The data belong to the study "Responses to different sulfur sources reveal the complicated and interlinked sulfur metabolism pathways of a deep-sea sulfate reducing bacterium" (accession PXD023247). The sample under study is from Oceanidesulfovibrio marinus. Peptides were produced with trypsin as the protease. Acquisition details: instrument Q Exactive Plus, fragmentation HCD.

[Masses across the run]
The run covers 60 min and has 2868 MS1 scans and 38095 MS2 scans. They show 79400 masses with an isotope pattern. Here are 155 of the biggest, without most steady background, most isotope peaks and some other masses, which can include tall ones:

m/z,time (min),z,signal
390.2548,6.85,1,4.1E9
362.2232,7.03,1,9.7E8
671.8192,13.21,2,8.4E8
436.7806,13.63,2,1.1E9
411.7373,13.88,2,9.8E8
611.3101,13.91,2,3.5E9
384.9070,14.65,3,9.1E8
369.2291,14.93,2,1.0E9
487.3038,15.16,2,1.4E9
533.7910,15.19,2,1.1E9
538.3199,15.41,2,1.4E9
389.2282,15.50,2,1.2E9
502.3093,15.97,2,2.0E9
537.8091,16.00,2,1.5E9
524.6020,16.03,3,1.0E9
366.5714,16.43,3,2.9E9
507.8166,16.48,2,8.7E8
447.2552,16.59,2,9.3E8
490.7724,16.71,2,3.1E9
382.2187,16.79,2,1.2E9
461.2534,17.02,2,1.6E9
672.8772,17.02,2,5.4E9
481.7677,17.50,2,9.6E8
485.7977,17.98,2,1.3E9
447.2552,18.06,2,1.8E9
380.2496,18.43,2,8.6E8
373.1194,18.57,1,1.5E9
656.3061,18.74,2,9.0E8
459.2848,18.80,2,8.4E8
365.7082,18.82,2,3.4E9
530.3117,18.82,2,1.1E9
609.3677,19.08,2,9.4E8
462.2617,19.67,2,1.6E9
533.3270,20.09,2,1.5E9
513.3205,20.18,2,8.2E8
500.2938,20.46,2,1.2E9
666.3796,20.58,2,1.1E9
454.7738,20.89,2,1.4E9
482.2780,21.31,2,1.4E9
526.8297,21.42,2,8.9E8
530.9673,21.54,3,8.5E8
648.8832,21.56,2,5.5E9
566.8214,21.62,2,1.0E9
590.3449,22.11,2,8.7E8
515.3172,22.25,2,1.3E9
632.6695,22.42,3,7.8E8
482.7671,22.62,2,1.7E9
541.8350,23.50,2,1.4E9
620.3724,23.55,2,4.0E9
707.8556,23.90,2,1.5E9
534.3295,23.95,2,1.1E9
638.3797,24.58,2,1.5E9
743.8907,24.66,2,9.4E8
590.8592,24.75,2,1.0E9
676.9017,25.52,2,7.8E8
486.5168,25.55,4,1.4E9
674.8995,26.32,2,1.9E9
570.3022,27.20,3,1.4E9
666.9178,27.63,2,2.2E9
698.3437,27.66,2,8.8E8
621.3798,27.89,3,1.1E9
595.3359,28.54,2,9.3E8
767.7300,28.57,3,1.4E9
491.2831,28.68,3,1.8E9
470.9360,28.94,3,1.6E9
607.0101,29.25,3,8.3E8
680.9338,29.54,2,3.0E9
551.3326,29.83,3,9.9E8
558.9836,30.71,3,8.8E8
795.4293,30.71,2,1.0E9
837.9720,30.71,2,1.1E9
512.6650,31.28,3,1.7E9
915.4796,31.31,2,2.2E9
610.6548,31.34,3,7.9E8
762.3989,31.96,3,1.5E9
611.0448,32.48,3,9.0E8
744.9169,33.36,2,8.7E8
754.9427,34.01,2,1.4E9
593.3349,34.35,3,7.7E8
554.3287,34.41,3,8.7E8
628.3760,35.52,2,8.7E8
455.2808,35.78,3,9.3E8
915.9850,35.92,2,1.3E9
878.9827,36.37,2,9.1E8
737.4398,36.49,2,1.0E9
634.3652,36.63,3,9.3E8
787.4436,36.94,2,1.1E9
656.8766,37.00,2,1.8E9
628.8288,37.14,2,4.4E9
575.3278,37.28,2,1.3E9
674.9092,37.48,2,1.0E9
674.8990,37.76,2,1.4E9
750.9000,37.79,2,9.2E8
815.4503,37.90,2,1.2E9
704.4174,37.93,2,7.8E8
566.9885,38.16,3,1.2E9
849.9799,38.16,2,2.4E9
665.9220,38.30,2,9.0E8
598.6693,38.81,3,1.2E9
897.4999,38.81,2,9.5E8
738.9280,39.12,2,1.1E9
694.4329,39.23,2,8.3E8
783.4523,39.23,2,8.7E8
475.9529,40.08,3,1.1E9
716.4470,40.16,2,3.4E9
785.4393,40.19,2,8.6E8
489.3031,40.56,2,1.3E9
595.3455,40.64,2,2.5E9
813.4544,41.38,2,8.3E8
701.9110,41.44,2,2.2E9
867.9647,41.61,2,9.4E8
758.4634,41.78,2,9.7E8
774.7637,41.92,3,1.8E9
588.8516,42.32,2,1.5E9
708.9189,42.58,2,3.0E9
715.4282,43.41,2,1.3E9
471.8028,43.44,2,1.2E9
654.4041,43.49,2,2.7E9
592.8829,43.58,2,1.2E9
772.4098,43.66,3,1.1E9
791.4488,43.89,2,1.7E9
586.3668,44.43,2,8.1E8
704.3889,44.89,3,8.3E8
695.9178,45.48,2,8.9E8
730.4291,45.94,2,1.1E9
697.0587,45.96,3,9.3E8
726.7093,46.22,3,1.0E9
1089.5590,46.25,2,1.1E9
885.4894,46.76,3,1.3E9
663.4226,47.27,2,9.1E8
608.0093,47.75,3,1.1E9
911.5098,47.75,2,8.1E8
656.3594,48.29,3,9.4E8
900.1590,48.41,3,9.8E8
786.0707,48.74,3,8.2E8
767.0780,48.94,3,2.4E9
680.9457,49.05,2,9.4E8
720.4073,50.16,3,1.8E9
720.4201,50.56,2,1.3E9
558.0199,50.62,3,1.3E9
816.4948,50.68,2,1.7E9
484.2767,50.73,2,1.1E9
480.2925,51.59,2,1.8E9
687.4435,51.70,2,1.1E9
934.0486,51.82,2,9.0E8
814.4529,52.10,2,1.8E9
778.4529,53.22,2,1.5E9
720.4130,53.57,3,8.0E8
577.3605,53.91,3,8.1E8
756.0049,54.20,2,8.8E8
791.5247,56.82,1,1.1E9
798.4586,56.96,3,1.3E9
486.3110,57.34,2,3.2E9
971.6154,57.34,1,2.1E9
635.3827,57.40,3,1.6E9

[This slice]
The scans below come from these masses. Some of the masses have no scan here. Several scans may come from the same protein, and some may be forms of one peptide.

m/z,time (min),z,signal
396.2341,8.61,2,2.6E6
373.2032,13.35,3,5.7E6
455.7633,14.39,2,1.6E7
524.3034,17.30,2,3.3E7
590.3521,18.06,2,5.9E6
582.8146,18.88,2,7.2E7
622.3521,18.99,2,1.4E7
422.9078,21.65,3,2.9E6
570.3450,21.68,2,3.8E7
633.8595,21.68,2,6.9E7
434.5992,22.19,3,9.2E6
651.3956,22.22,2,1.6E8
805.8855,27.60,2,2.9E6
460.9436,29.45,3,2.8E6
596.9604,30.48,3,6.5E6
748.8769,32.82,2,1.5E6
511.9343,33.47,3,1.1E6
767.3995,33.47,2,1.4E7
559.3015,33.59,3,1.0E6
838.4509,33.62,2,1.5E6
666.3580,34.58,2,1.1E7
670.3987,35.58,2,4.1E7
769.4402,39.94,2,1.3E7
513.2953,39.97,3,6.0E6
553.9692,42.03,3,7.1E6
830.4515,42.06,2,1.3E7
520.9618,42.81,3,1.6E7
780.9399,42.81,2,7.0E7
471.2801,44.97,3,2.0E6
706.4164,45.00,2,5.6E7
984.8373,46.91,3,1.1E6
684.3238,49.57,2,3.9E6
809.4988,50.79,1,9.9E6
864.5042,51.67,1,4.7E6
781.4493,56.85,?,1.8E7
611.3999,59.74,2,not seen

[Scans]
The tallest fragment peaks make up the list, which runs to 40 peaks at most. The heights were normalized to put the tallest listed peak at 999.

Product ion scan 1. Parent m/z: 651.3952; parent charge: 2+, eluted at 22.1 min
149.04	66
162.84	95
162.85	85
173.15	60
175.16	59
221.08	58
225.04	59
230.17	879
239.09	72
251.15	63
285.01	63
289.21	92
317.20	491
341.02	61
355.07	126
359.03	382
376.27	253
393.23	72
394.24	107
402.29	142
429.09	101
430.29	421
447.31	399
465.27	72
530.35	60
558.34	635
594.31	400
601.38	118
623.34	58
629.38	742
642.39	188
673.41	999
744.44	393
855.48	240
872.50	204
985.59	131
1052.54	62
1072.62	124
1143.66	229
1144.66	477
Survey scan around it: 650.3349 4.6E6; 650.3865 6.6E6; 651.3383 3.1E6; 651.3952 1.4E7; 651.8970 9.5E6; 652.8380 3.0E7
Call: (+229.16)-SIQAPEAK(+229.16) - 0.99
From: Copper-translocating P-type ATPase (E8L03_07610, A0ABX6NF76)
Identified fragments:
y1 376.27
y2 447.31
y4 673.41
y5 744.44
y6 872.50
y7 985.59
b1 317.20
b2 430.29
b3 558.34
b4 629.38
b6 855.48
a1 289.21
a2 402.29
a3 530.35
a4 601.38
precursor-H2O 2+ 642.39
intact tag 230.17

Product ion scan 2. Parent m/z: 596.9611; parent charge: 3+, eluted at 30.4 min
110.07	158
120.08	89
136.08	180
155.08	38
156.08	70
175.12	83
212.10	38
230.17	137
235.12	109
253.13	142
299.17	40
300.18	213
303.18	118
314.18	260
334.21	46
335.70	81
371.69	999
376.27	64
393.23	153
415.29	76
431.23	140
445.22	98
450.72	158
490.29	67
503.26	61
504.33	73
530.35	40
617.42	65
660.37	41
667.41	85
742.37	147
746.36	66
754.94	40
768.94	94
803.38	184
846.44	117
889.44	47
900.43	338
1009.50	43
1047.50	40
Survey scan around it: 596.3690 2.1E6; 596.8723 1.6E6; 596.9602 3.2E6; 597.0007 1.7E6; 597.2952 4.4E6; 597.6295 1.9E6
Call: (+229.16)-YPHDFPGGWAEQR - 0.99
From: Replication-associated recombination protein A (E8L03_03940, A0ABX6NNF1)
Identified fragments:
y1 175.12
y2 303.18
y4 503.26
y6 746.36
y7 803.38
y8 900.43
y8 2+ 450.72
y9 1047.50
b1 393.23
b2 490.29
b3 2+ 314.18
b4 742.37
b4 2+ 371.69
b5 889.44
b5 2+ 445.22
internal PG 155.08
internal PGG 212.10
internal PH 235.12
imm(H) 110.07
imm(F) 120.08
imm(Y) 136.08
intact tag 230.17

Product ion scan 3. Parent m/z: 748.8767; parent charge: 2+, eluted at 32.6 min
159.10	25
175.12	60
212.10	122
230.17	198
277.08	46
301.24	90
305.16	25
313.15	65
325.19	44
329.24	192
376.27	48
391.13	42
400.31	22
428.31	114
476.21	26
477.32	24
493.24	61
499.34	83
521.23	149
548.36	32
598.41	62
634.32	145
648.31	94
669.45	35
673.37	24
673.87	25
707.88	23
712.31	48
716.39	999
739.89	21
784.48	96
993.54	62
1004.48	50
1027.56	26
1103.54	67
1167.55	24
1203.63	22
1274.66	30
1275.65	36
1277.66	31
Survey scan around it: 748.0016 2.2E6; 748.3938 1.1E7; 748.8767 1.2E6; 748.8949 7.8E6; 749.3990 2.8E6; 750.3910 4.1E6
Call: not identified
A peptide near this m/z would explain some peaks: (+229.16)-VVAVADNEM(+15.99)FR (2+, m/z 748.39): y1 175.12, b2 428.31, b3 499.34, b4 598.41, b5 669.45, y5 712.31, b6 784.48, b8 1027.56, y10 1167.55

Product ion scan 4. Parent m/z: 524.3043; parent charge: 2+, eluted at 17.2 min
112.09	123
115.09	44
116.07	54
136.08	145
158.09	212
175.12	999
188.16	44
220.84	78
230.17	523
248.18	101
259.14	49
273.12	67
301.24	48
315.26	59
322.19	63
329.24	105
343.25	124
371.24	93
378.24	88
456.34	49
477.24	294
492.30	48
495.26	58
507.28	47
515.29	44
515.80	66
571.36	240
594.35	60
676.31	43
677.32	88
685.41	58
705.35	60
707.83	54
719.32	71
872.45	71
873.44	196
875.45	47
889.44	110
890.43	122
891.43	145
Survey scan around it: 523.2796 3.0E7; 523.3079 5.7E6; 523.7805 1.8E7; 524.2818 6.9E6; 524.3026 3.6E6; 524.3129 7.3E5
Call: (+229.16)-IIDNSTR - 0.98
From: diguanylate cyclase (DQK91_20835, A0A6P1ZAX4)
Identified fragments:
y1 175.12
y4 477.24
y6 705.35
b1 343.25
b2 456.34
b3 571.36
b4 685.41
y1-NH3 158.09
y2-NH3 259.14
a1 315.26
precursor-H2O 2+ 515.29
imm(R-NH3) 112.09
intact tag 230.17

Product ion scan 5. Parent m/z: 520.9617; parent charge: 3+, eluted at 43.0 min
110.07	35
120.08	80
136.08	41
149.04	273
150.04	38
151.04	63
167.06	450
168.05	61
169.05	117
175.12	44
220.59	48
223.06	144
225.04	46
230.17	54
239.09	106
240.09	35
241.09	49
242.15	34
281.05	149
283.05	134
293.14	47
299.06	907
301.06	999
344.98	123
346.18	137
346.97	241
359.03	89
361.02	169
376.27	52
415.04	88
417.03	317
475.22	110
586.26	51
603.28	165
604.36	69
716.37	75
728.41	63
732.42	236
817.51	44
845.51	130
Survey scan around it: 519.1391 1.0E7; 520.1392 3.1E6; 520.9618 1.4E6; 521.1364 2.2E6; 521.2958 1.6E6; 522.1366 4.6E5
Call: (+229.16)-LGFGAGLIQEGGGR - 0.99
From: Copper-translocating P-type ATPase (E8L03_07610, A0ABX6NF76)
Identified fragments:
y1 175.12
y4 346.18
y5 475.22
y6 603.28
y7 716.37
b4 604.36
b6 732.42
b7 845.51
y6-NH3 586.26
y6-H2O 2+ 293.14
a7 817.51
imm(F) 120.08
intact tag 230.17

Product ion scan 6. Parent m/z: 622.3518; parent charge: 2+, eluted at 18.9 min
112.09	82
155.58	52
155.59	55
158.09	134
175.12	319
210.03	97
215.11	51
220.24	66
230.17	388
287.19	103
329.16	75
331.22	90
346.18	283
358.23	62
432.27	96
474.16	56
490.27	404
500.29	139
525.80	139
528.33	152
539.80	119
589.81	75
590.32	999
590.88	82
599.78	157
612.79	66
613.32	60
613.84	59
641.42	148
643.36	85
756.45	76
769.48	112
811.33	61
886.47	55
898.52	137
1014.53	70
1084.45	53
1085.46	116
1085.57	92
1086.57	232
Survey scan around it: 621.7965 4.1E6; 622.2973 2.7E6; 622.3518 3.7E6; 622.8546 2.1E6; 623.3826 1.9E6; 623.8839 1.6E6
Compared with scan 5, the neutral mass is about 317.17 Da lighter. The peaks in common include that scan's y1 and y4. Shifted by that mass: scan 5's b4 to 287.19 (b1 here), b7 to 528.33 (b4 here).
Call: (+229.16)-GAGLIQEGGGR - 0.99
From: Copper-translocating P-type ATPase (E8L03_07610, A0ABX6NF76)
Identified fragments:
y1 175.12
y4 346.18
y9 886.47
b1 287.19
b2 358.23
b4 528.33
b5 641.42
b6 769.48
b7 898.52
y1-NH3 158.09
y2-NH3 215.11
y4-NH3 329.16
precursor-NH3 2+ 613.84
imm(R-NH3) 112.09
intact tag 230.17

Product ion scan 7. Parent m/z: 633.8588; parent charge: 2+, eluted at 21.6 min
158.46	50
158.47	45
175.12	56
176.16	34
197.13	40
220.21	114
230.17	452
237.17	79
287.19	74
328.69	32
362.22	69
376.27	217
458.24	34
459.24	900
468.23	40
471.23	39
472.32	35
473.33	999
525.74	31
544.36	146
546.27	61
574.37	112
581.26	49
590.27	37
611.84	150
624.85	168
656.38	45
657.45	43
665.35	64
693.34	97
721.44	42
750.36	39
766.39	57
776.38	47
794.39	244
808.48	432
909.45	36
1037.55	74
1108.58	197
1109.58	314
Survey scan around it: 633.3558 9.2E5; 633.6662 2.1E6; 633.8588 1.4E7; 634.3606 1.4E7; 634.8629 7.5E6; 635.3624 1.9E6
Call: (+229.16)-GGDSFTPK(+229.16) - 0.99
From: diguanylate cyclase (DQK91_20835, A0A6P1ZAX4)
Identified fragments:
y1 376.27
y2 473.33
y3 574.37
y4 721.44
y5 808.48
b1 287.19
b3 459.24
b4 546.27
b5 693.34
b6 794.39
b6-H2O 776.38
a5 665.35
a6 766.39
precursor-H2O 2+ 624.85
intact tag 230.17

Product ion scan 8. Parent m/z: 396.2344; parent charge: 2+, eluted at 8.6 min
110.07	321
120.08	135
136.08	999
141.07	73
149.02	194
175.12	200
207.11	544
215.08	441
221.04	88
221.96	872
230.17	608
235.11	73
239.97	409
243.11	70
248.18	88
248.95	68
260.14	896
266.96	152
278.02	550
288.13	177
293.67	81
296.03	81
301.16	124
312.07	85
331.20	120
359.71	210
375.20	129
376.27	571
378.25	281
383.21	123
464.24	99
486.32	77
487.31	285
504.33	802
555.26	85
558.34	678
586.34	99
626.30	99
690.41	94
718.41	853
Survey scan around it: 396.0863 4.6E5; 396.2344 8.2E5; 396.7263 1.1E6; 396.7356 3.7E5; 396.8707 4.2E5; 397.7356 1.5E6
Call: no reliable match

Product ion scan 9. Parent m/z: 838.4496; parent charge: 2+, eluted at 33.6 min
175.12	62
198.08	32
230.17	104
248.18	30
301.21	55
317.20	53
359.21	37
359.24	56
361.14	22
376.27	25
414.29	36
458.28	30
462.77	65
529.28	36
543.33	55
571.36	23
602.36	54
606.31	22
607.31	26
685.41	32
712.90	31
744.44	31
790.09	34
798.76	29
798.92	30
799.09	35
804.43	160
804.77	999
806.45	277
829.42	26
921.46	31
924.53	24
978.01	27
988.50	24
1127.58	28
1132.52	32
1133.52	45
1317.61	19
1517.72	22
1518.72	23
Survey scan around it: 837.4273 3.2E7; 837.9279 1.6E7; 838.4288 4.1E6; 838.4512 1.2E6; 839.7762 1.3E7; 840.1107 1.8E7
Call: (+229.16)-SPDLAVM(+15.99)DGTVGLR - 0.90
From: DUF362 domain-containing protein (E8L03_09475, A0ABX6NEW8)
Identified fragments:
y1 175.12
y6 602.36
b1 317.20
b3 529.28
precursor-CH4SO 2+ 806.45
intact tag 230.17

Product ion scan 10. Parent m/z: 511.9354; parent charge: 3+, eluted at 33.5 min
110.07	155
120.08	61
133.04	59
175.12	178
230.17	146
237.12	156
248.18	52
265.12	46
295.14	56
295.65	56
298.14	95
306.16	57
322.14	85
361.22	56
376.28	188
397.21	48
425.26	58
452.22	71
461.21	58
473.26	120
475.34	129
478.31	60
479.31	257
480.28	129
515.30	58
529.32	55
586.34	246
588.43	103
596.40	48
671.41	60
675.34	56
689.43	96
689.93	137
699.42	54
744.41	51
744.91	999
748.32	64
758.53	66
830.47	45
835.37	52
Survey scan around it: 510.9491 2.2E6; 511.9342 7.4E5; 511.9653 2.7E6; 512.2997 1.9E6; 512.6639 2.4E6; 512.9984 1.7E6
Call: (+229.16)-GGELLC(+57.02)TLNGDR - 0.99
From: Isomerase (DQK91_19510, A0A6P1ZBT9)
Identified fragments:
y1 175.12
y4 461.21
y6 675.34
y7 835.37
b3 473.26
b4 586.34
b5 699.42
imm(C(cam)) 133.04
intact tag 230.17

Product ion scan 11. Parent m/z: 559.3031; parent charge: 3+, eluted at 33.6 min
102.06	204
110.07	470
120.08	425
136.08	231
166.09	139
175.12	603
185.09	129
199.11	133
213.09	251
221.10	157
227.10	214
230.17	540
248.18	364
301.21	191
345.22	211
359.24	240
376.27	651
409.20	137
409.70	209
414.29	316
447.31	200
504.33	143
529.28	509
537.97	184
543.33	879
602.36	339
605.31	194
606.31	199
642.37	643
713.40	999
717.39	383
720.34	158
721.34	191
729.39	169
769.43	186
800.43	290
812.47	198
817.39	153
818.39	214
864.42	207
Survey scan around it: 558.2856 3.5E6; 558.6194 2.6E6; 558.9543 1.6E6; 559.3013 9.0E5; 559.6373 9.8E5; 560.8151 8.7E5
Same neutral mass as scan 9, in a different charge state and at about the same time. Recurring here: scan 9's b3, y1 and y6.
Call: (+229.16)-SPDLAVM(+15.99)DGTVGLR - 0.99
From: DUF362 domain-containing protein (E8L03_09475, A0ABX6NEW8)
Identified fragments:
y1 175.12
y3 345.22
y6 602.36
y7 717.39
y8 864.42
b3 529.28
b4 642.37
b5 713.40
b6 812.47
y8-CH4SO 800.43
precursor-CH4SO 3+ 537.97
intact tag 230.17

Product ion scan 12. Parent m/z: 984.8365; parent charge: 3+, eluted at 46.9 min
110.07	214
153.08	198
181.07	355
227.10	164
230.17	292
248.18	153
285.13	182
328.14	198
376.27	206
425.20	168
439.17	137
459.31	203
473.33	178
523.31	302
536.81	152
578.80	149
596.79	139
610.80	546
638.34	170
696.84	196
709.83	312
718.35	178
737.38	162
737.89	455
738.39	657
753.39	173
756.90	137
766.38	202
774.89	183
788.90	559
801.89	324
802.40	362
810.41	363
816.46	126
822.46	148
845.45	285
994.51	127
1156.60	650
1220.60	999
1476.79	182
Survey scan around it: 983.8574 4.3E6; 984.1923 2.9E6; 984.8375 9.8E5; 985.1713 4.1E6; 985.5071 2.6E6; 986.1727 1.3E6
Call: not identified

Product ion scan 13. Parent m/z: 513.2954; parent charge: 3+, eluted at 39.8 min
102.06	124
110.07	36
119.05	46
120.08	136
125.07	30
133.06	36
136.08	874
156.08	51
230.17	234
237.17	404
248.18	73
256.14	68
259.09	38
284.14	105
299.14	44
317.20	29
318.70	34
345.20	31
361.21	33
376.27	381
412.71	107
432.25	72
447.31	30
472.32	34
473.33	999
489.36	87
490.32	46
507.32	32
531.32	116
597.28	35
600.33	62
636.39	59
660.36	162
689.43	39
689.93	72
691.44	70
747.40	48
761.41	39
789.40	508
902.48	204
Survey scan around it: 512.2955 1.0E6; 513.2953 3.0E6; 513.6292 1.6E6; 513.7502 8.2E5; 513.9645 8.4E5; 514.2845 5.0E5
Call: (+229.16)-MAVEELYPK(+229.16) - 0.99
From: diguanylate cyclase (DQK91_20835, A0A6P1ZAX4)
Identified fragments:
y1 376.27
y2 473.33
y2 2+ 237.17
y3 636.39
y3 2+ 318.70
b1 361.21
b2 432.25
b3 531.32
b4 660.36
b5 789.40
b6 902.48
a5 761.41
internal EE 259.09
imm(E) 102.06
imm(Y) 136.08
intact tag 230.17

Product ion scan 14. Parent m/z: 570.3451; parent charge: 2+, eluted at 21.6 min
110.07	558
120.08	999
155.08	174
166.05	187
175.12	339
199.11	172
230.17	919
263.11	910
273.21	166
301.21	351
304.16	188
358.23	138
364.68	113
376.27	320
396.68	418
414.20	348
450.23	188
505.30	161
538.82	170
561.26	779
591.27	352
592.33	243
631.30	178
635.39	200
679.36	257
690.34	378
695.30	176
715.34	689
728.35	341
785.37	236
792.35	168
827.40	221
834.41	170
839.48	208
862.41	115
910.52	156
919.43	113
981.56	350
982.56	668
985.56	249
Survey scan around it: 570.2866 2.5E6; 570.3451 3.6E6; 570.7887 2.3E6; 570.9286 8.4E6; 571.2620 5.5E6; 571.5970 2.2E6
Call: (+229.16)-AGFSATK(+229.16) - 0.99
From: Copper-translocating P-type ATPase (E8L03_07610, A0ABX6NF76)
Identified fragments:
y1 376.27
y4 635.39
y6 839.48
b1 301.21
b2 358.23
b3 505.30
b4 592.33
a1 273.21
imm(F) 120.08
intact tag 230.17
Likely also present: (+229.16)-GC(+57.02)GGPGFGPGMM(+15.99)GQR (3+, m/z 570.93): y1 175.12, b4 561.26, y6 695.30, b6 715.34, y7 792.35, b7 862.41, b8 919.43

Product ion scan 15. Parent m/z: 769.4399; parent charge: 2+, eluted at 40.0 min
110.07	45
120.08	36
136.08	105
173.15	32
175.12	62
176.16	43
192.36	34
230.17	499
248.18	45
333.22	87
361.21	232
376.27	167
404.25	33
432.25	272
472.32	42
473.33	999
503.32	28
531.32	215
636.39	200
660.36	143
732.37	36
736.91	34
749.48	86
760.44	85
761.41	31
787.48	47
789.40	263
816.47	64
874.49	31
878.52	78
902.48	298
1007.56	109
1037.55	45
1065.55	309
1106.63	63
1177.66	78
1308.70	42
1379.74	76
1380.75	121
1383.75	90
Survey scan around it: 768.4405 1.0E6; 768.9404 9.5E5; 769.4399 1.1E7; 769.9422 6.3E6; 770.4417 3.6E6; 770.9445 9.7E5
Same neutral mass as scan 13, at another charge and at about the same time. The peaks in common include scan 13's b2, b3, b4, b5, b6, y1, y2 and y3.
Call: (+229.16)-MAVEELYPK(+229.16) - 0.99
From: diguanylate cyclase (DQK91_20835, A0A6P1ZAX4)
Identified fragments:
y1 376.27
y2 473.33
y3 636.39
y4 749.48
y5 878.52
y6 1007.56
y7 1106.63
y8 1177.66
b1 361.21
b2 432.25
b3 531.32
b4 660.36
b5 789.40
b6 902.48
b7 1065.55
a1 333.22
a2 404.25
a3 503.32
a5 761.41
a6 874.49
a7 1037.55
precursor-H2O 2+ 760.44
imm(Y) 136.08
intact tag 230.17

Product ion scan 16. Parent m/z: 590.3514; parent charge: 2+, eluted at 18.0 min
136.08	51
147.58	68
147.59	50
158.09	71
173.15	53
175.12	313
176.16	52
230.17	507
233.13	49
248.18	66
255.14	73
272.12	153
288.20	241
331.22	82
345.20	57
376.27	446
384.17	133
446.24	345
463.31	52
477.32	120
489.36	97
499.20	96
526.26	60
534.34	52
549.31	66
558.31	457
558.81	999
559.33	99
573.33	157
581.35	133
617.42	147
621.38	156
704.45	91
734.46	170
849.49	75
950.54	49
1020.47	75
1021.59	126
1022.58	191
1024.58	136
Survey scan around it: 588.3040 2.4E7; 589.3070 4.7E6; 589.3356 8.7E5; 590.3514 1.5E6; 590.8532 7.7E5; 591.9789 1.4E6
Call: (+229.16)-TDISASK(+229.16) - 0.99
From: TetR/AcrR family transcriptional regulator (DQK91_08460, A0A6P1ZHU3)
Identified fragments:
y1 376.27
y2 463.31
y3 534.34
y4 621.38
y5 734.46
y6 849.49
b1 331.22
b2 446.24
b3 559.33
precursor-H2O 2+ 581.35
intact tag 230.17

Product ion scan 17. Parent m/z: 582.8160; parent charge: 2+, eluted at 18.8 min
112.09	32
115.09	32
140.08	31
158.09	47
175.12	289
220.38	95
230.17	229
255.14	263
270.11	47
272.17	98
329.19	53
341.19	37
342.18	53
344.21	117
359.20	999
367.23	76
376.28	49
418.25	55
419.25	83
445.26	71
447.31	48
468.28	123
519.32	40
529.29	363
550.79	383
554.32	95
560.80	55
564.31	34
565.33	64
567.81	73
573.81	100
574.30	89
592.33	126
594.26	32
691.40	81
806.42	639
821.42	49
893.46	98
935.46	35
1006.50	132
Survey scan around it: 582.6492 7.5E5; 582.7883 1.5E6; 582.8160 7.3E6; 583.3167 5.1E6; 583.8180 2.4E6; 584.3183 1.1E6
Call: (+229.16)-NTFVDSPR - 0.99
From: Methylenetetrahydrofolate--tRNA-(uracil-5-)-methyltransferase TrmFO (trmFO, A0ABX6NER1)
Identified fragments:
y1 175.12
y2 272.17
y3 359.20
y7 821.42
b1 344.21
b2 445.26
b3 592.33
b4 691.40
b5 806.42
b6 893.46
y1-NH3 158.09
y2-NH3 255.14
y3-H2O 341.19
y3-NH3 342.18
precursor-H2O 2+ 573.81
precursor-NH3 2+ 574.30
imm(R-NH3) 112.09
intact tag 230.17

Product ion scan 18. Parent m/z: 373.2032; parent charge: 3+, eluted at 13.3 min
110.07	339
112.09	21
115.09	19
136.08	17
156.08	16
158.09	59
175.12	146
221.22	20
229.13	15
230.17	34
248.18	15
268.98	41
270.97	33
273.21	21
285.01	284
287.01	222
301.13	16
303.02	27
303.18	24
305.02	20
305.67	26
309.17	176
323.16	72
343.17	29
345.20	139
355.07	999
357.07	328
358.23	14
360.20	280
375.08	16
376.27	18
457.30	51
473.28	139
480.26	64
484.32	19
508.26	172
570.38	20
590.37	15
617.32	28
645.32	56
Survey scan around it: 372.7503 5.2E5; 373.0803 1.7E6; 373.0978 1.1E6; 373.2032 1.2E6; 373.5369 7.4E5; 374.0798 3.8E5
Call: (+229.16)-DYHLGGAR - 0.99
From: DUF362 domain-containing protein (E8L03_09475, A0ABX6NEW8)
Identified fragments:
y1 175.12
y3 303.18
y4 360.20
y5 473.28
y6 2+ 305.67
b1 345.20
b2 508.26
b3 645.32
b3 2+ 323.16
y1-NH3 158.09
y2-NH3 229.13
y4-NH3 343.17
a2 480.26
a3 617.32
imm(H) 110.07
imm(R-NH3) 112.09
imm(Y) 136.08
intact tag 230.17

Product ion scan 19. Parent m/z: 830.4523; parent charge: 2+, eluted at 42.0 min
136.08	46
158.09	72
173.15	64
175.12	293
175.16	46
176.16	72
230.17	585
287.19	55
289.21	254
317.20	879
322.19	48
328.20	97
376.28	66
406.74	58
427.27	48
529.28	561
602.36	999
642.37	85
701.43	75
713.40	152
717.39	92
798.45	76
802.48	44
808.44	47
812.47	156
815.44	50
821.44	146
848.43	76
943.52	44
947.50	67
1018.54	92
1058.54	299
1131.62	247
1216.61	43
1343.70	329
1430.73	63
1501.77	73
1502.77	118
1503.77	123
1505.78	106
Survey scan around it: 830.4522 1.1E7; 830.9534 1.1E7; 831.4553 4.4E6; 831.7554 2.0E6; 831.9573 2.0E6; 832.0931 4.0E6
Relative to scan 9, this peptide measures about 15.99 Da lighter. The peaks in common include that scan's b1, b3, y1 and y6.
Call: (+229.16)-SPDLAVMDGTVGLR - 0.99
From: DUF362 domain-containing protein (E8L03_09475, A0ABX6NEW8)
Identified fragments:
y1 175.12
y6 602.36
y7 717.39
y8 848.43
y9 947.50
y10 1018.54
y11 1131.62
y13 1343.70
b1 317.20
b3 529.28
b4 642.37
b5 713.40
b6 812.47
b7 943.52
b8 1058.54
b10 1216.61
y1-NH3 158.09
y3-NH3 328.20
y4-NH3 427.27
a1 289.21
precursor-H2O 2+ 821.44
intact tag 230.17

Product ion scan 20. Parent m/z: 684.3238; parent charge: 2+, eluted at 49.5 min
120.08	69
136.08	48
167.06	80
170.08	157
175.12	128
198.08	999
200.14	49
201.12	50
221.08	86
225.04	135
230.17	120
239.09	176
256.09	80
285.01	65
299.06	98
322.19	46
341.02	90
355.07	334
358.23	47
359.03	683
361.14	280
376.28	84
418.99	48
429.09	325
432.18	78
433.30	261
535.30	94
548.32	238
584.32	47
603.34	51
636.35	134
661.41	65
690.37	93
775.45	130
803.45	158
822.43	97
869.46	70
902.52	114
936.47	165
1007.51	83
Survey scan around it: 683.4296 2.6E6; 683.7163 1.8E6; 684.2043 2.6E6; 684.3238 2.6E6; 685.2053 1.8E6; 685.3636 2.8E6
Call: no confident match

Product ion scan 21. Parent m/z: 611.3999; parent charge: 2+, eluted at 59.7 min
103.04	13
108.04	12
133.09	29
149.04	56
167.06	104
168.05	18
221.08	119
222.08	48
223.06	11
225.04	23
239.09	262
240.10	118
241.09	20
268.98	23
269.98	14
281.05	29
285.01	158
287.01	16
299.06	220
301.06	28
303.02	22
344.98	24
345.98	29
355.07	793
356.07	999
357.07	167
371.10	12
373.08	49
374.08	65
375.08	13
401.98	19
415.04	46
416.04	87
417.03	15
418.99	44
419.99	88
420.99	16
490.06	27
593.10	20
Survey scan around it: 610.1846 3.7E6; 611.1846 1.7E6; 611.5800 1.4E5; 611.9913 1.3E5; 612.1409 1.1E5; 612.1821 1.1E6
Call: unidentified

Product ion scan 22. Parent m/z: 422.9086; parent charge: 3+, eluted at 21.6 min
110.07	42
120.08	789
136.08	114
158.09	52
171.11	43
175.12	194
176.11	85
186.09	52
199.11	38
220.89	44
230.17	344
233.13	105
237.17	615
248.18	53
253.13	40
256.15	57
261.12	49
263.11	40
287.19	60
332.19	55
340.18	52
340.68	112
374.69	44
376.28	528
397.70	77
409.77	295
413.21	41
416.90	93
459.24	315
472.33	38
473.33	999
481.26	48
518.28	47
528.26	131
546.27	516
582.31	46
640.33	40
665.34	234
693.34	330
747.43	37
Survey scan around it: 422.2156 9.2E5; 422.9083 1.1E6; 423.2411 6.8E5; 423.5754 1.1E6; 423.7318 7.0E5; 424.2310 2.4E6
Same neutral mass as scan 7, in a different charge state and at about the same time. Recurring here: that scan's b1, b3, b4, b5, y1 and y2.
Call: (+229.16)-GGDSFTPK(+229.16) - 0.99
From: diguanylate cyclase (DQK91_20835, A0A6P1ZAX4)
Identified fragments:
y1 376.28
y2 473.33
y2 2+ 237.17
b1 287.19
b3 459.24
b4 546.27
b5 693.34
b4-H2O 528.26
a4 518.28
a5 665.34
precursor-H2O 3+ 416.90
internal TP-CO 171.11
internal TP 199.11
imm(F) 120.08
intact tag 230.17

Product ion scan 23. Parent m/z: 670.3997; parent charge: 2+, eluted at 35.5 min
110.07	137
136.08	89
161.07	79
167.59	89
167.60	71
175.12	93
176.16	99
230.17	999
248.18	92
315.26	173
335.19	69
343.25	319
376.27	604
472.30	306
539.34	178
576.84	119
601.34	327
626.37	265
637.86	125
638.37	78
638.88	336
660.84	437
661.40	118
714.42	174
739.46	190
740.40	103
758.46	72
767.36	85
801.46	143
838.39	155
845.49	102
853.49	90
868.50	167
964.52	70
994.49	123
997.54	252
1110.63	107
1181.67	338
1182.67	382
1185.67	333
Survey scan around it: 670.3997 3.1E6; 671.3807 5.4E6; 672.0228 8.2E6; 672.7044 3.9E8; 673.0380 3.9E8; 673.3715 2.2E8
Call: (+229.16)-LEELSYK(+229.16) - 0.99
From: diguanylate cyclase (DQK91_20835, A0A6P1ZAX4)
Identified fragments:
y1 376.27
y2 539.34
y3 626.37
y4 739.46
y5 868.50
y6 997.54
b1 343.25
b2 472.30
b3 601.34
b4 714.42
b5 801.46
b6 964.52
a1 315.26
imm(Y) 136.08
intact tag 230.17

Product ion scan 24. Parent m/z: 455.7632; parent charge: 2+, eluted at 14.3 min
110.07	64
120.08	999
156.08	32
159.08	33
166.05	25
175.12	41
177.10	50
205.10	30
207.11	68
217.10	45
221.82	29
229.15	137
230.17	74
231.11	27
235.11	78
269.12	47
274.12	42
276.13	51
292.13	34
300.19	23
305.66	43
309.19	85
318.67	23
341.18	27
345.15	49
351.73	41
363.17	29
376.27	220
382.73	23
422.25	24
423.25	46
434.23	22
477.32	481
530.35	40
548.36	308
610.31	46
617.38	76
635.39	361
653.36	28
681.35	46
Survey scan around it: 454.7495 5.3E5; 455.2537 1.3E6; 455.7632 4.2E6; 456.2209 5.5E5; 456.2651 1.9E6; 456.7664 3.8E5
Relative to scan 14, this peptide measures about 229.16 Da lighter. Recurring here: scan 14's y1 and y4. Shifted by that mass: scan 14's b3 to 276.13, b4 to 363.17.
Call: AGFSATK(+229.16) - 0.95
From: Copper-translocating P-type ATPase (E8L03_07610, A0ABX6NF76)
Identified fragments:
y1 376.27
y2 477.32
y3 548.36
y4 635.39
b3 276.13
b4 363.17
y3-H2O 530.35
y4-H2O 617.38
y4-H2O 2+ 309.19
y5-H2O 2+ 382.73
b4-H2O 345.15
internal SA 159.08
internal GF-CO 177.10
internal GF 205.10
internal FS-CO 207.11
internal FS-H2O 217.10
internal FS 235.11
internal GFS-H2O 274.12
internal GFS 292.13
imm(F) 120.08
intact tag 230.17

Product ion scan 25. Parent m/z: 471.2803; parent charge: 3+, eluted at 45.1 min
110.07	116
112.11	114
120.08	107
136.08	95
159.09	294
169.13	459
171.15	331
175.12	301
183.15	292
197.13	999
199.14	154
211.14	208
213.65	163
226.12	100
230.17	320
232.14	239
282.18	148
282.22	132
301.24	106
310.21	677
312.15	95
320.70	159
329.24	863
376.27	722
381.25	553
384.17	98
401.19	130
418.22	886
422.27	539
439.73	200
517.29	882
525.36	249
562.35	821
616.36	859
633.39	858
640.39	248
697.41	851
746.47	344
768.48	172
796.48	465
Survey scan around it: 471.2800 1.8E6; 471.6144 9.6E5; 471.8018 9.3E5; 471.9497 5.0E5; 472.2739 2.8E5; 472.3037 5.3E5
Call: (+229.16)-VPVDGVVVWGR - 0.99
From: Copper-translocating P-type ATPase (E8L03_07610, A0ABX6NF76)
Identified fragments:
y1 175.12
y2 232.14
y3 418.22
y4 517.29
y5 616.36
b1 329.24
b3 525.36
b4 640.39
b5 697.41
b6 796.48
y3-NH3 401.19
a1 301.24
a6 768.48
internal PV-CO 169.13
internal VV-CO 171.15
internal PV 197.13
internal VV 199.14
internal PVD 312.15
imm(W) 159.09
intact tag 230.17

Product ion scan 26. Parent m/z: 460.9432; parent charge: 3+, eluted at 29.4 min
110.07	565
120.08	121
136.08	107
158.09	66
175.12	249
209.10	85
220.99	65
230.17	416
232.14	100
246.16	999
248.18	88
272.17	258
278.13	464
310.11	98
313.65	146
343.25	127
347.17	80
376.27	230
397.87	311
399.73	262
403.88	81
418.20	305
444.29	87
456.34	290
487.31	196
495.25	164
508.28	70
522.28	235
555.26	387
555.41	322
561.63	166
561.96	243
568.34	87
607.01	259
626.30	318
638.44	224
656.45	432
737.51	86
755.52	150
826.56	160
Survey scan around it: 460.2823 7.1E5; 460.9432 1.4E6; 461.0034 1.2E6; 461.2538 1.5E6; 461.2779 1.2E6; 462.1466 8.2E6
Call: (+229.16)-LLVTVAHGDAR - 0.99
From: Replication-associated recombination protein A (E8L03_03940, A0ABX6NNF1)
Identified fragments:
y1 175.12
y2 246.16
y4 418.20
y5 555.26
y5 2+ 278.13
y6 626.30
y6 2+ 313.65
b1 343.25
b2 456.34
b3 555.41
b4 656.45
b5 755.52
b6 826.56
b9 2+ 568.34
y1-NH3 158.09
b4-H2O 638.44
b5-H2O 737.51
internal AH 209.10
internal HGD 310.11
imm(H) 110.07
intact tag 230.17

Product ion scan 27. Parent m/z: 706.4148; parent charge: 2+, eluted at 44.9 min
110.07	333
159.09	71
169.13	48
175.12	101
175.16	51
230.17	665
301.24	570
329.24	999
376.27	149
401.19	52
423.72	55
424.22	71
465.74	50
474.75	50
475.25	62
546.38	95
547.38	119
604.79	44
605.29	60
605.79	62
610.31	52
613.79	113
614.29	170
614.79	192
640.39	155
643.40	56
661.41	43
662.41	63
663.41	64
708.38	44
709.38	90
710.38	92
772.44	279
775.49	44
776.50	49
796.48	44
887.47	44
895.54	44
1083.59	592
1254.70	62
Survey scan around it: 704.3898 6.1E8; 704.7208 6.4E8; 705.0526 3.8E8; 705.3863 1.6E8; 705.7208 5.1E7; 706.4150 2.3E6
Same neutral mass as scan 25, in a different charge state and at about the same time. Recurring here: that scan's b1, b4, b6 and y1.
Call: (+229.16)-VPVDGVVVWGR - 0.99
From: Copper-translocating P-type ATPase (E8L03_07610, A0ABX6NF76)
Identified fragments:
y1 175.12
y7 772.44
y8 887.47
y10 1083.59
b1 329.24
b4 640.39
b6 796.48
b7 895.54
y3-NH3 401.19
a1 301.24
imm(W) 159.09
intact tag 230.17

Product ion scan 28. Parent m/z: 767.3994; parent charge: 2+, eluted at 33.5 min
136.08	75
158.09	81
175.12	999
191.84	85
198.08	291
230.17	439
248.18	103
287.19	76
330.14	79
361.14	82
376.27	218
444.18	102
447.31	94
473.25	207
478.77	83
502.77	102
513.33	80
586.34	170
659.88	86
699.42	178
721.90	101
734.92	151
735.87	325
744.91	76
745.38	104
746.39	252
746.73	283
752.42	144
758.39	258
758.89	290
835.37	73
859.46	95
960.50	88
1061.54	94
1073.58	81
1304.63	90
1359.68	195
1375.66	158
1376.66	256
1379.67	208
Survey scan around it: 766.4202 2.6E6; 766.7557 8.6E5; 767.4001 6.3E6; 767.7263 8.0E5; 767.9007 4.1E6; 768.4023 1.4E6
Same neutral mass as scan 10, at another charge and at about the same time. The peaks in common include that scan's b3, b4, b5, y1 and y7.
Call: (+229.16)-GGELLC(+57.02)TLNGDR - 0.99
From: Isomerase (DQK91_19510, A0A6P1ZBT9)
Identified fragments:
y1 175.12
y7 835.37
y9 1061.54
b1 287.19
b3 473.25
b4 586.34
b5 699.42
b6 859.46
b7 960.50
b8 1073.58
b11 1359.68
y1-NH3 158.09
y3-NH3 330.14
y4-NH3 444.18
precursor-H2O 2+ 758.39
precursor-NH3 2+ 758.89
intact tag 230.17

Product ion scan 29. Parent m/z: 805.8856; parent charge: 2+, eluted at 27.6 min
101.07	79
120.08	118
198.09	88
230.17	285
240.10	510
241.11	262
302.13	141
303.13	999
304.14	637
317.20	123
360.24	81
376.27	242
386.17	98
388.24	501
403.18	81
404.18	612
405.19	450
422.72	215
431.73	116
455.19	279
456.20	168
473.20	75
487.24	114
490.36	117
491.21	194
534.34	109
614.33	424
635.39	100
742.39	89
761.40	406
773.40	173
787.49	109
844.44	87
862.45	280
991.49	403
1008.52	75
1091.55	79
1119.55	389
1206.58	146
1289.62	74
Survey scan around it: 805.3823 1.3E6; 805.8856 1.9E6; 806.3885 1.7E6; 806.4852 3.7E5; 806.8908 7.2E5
Call: unknown

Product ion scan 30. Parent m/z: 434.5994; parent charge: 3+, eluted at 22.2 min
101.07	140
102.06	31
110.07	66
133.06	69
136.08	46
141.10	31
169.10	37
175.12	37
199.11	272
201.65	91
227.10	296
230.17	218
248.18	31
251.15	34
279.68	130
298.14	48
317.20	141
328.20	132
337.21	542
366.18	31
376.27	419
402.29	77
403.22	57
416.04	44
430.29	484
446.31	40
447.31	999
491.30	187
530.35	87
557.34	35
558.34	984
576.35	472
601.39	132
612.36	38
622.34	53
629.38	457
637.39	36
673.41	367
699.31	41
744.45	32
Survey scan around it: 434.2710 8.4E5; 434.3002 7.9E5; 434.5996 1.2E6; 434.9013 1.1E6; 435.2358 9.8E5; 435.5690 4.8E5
Same neutral mass as scan 1, at another charge and at about the same time. The peaks in common include scan 1's b1, b2, b3, b4, y1, y2, y4 and y5.
Call: (+229.16)-SIQAPEAK(+229.16) - 0.99
From: Copper-translocating P-type ATPase (E8L03_07610, A0ABX6NF76)
Identified fragments:
y1 376.27
y2 447.31
y3 576.35
y4 673.41
y4 2+ 337.21
y5 744.45
b1 317.20
b2 430.29
b3 558.34
b4 629.38
y3-H2O 2+ 279.68
y4-H2O 2+ 328.20
b4-NH3 612.36
a2 402.29
a3 530.35
a4 601.39
internal AP-CO 141.10
internal AP 169.10
internal PE-CO 199.11
internal PE 227.10
internal APE 298.14
imm(Q) 101.07
imm(E) 102.06
intact tag 230.17

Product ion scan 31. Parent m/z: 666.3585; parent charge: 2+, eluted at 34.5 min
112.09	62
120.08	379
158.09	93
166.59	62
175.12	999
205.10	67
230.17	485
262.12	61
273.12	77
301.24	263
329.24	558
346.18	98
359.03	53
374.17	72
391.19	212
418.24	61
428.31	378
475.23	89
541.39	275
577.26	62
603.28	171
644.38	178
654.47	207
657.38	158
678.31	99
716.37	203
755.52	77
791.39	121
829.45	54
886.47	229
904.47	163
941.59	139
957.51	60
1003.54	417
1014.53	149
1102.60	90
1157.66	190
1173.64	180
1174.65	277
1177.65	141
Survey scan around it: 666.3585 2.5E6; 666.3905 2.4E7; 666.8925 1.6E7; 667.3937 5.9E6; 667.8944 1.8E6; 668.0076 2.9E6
Against scan 5, this peptide measures about 229.16 Da lighter. Recurring here: that scan's y1, y4, y5, y6 and y7.
Call: LGFGAGLIQEGGGR - 0.99
From: Copper-translocating P-type ATPase (E8L03_07610, A0ABX6NF76)
Identified fragments:
y1 175.12
y4 346.18
y5 475.23
y6 603.28
y7 716.37
y8 829.45
y9 886.47
y10 957.51
y11 1014.53
y1-NH3 158.09
internal GFG 262.12
imm(R-NH3) 112.09
imm(F) 120.08

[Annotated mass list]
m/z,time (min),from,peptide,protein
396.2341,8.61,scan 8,no label,-
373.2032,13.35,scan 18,(+229.16)-DYHLGGAR,DUF362 domain-containing protein (A0ABX6NEW8)
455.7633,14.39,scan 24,AGFSATK(+229.16),Copper-translocating P-type ATPase (A0ABX6NF76)
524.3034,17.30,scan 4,(+229.16)-IIDNSTR,diguanylate cyclase (A0A6P1ZAX4)
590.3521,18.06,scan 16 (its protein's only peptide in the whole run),(+229.16)-TDISASK(+229.16),TetR/AcrR family transcriptional regulator (A0A6P1ZHU3) (rests on one peptide)
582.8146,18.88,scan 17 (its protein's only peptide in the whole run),(+229.16)-NTFVDSPR,trmFO (rests on one peptide)
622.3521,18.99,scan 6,(+229.16)-GAGLIQEGGGR,Copper-translocating P-type ATPase (A0ABX6NF76)
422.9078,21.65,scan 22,(+229.16)-GGDSFTPK(+229.16),diguanylate cyclase (A0A6P1ZAX4)
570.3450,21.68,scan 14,(+229.16)-AGFSATK(+229.16),Copper-translocating P-type ATPase (A0ABX6NF76)
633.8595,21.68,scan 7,(+229.16)-GGDSFTPK(+229.16),diguanylate cyclase (A0A6P1ZAX4)
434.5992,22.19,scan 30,(+229.16)-SIQAPEAK(+229.16),Copper-translocating P-type ATPase (A0ABX6NF76)
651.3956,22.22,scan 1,(+229.16)-SIQAPEAK(+229.16),Copper-translocating P-type ATPase (A0ABX6NF76)
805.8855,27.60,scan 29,no label,-
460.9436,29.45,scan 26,(+229.16)-LLVTVAHGDAR,Replication-associated recombination protein A (A0ABX6NNF1)
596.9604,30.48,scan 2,(+229.16)-YPHDFPGGWAEQR,Replication-associated recombination protein A (A0ABX6NNF1)
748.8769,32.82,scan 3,no label,-
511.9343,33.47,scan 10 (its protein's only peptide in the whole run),(+229.16)-GGELLC(+57.02)TLNGDR,Isomerase (A0A6P1ZBT9) (rests on one peptide)
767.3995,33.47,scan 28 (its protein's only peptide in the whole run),(+229.16)-GGELLC(+57.02)TLNGDR,Isomerase (A0A6P1ZBT9) (rests on one peptide)
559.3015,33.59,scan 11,(+229.16)-SPDLAVM(+15.99)DGTVGLR,DUF362 domain-containing protein (A0ABX6NEW8)
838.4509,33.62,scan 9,(+229.16)-SPDLAVM(+15.99)DGTVGLR,DUF362 domain-containing protein (A0ABX6NEW8)
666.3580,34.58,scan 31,LGFGAGLIQEGGGR,Copper-translocating P-type ATPase (A0ABX6NF76)
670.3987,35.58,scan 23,(+229.16)-LEELSYK(+229.16),diguanylate cyclase (A0A6P1ZAX4)
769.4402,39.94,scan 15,(+229.16)-MAVEELYPK(+229.16),diguanylate cyclase (A0A6P1ZAX4)
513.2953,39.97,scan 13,(+229.16)-MAVEELYPK(+229.16),diguanylate cyclase (A0A6P1ZAX4)
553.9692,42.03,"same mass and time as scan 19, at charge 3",(+229.16)-SPDLAVMDGTVGLR,DUF362 domain-containing protein (A0ABX6NEW8)
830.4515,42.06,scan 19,(+229.16)-SPDLAVMDGTVGLR,DUF362 domain-containing protein (A0ABX6NEW8)
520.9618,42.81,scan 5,(+229.16)-LGFGAGLIQEGGGR,Copper-translocating P-type ATPase (A0ABX6NF76)
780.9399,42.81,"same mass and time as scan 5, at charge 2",(+229.16)-LGFGAGLIQEGGGR,Copper-translocating P-type ATPase (A0ABX6NF76)
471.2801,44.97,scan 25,(+229.16)-VPVDGVVVWGR,Copper-translocating P-type ATPase (A0ABX6NF76)
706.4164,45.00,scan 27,(+229.16)-VPVDGVVVWGR,Copper-translocating P-type ATPase (A0ABX6NF76)
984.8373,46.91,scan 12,no label,-
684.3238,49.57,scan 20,no label,-
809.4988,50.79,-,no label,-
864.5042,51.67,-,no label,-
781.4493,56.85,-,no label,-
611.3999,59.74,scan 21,no label,-

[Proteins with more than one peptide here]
- Scans 1, 5, 6, 14, 24, 25, 27, 30 and 31: 5 peptides of Copper-translocating P-type ATPase (E8L03_07610, A0ABX6NF76). These scans cover residues 68-81, 145-151, 368-378 and 587-594 of its 877 residues.
- Scans 2 and 26: 2 peptides of Replication-associated recombination protein A (E8L03_03940, A0ABX6NNF1). These scans cover residues 175-185 and 361-373 of its 406 residues.
- Scans 4, 7, 13, 15, 22 and 23: 4 peptides of diguanylate cyclase (DQK91_20835, A0A6P1ZAX4). These scans cover residues 116-122, 187-193, 255-262 and 288-296 of its 310 residues.
- Scans 9, 11, 18 and 19: 2 peptides of DUF362 domain-containing protein (E8L03_09475, A0ABX6NEW8). These scans cover residues 208-229 of its 265 residues.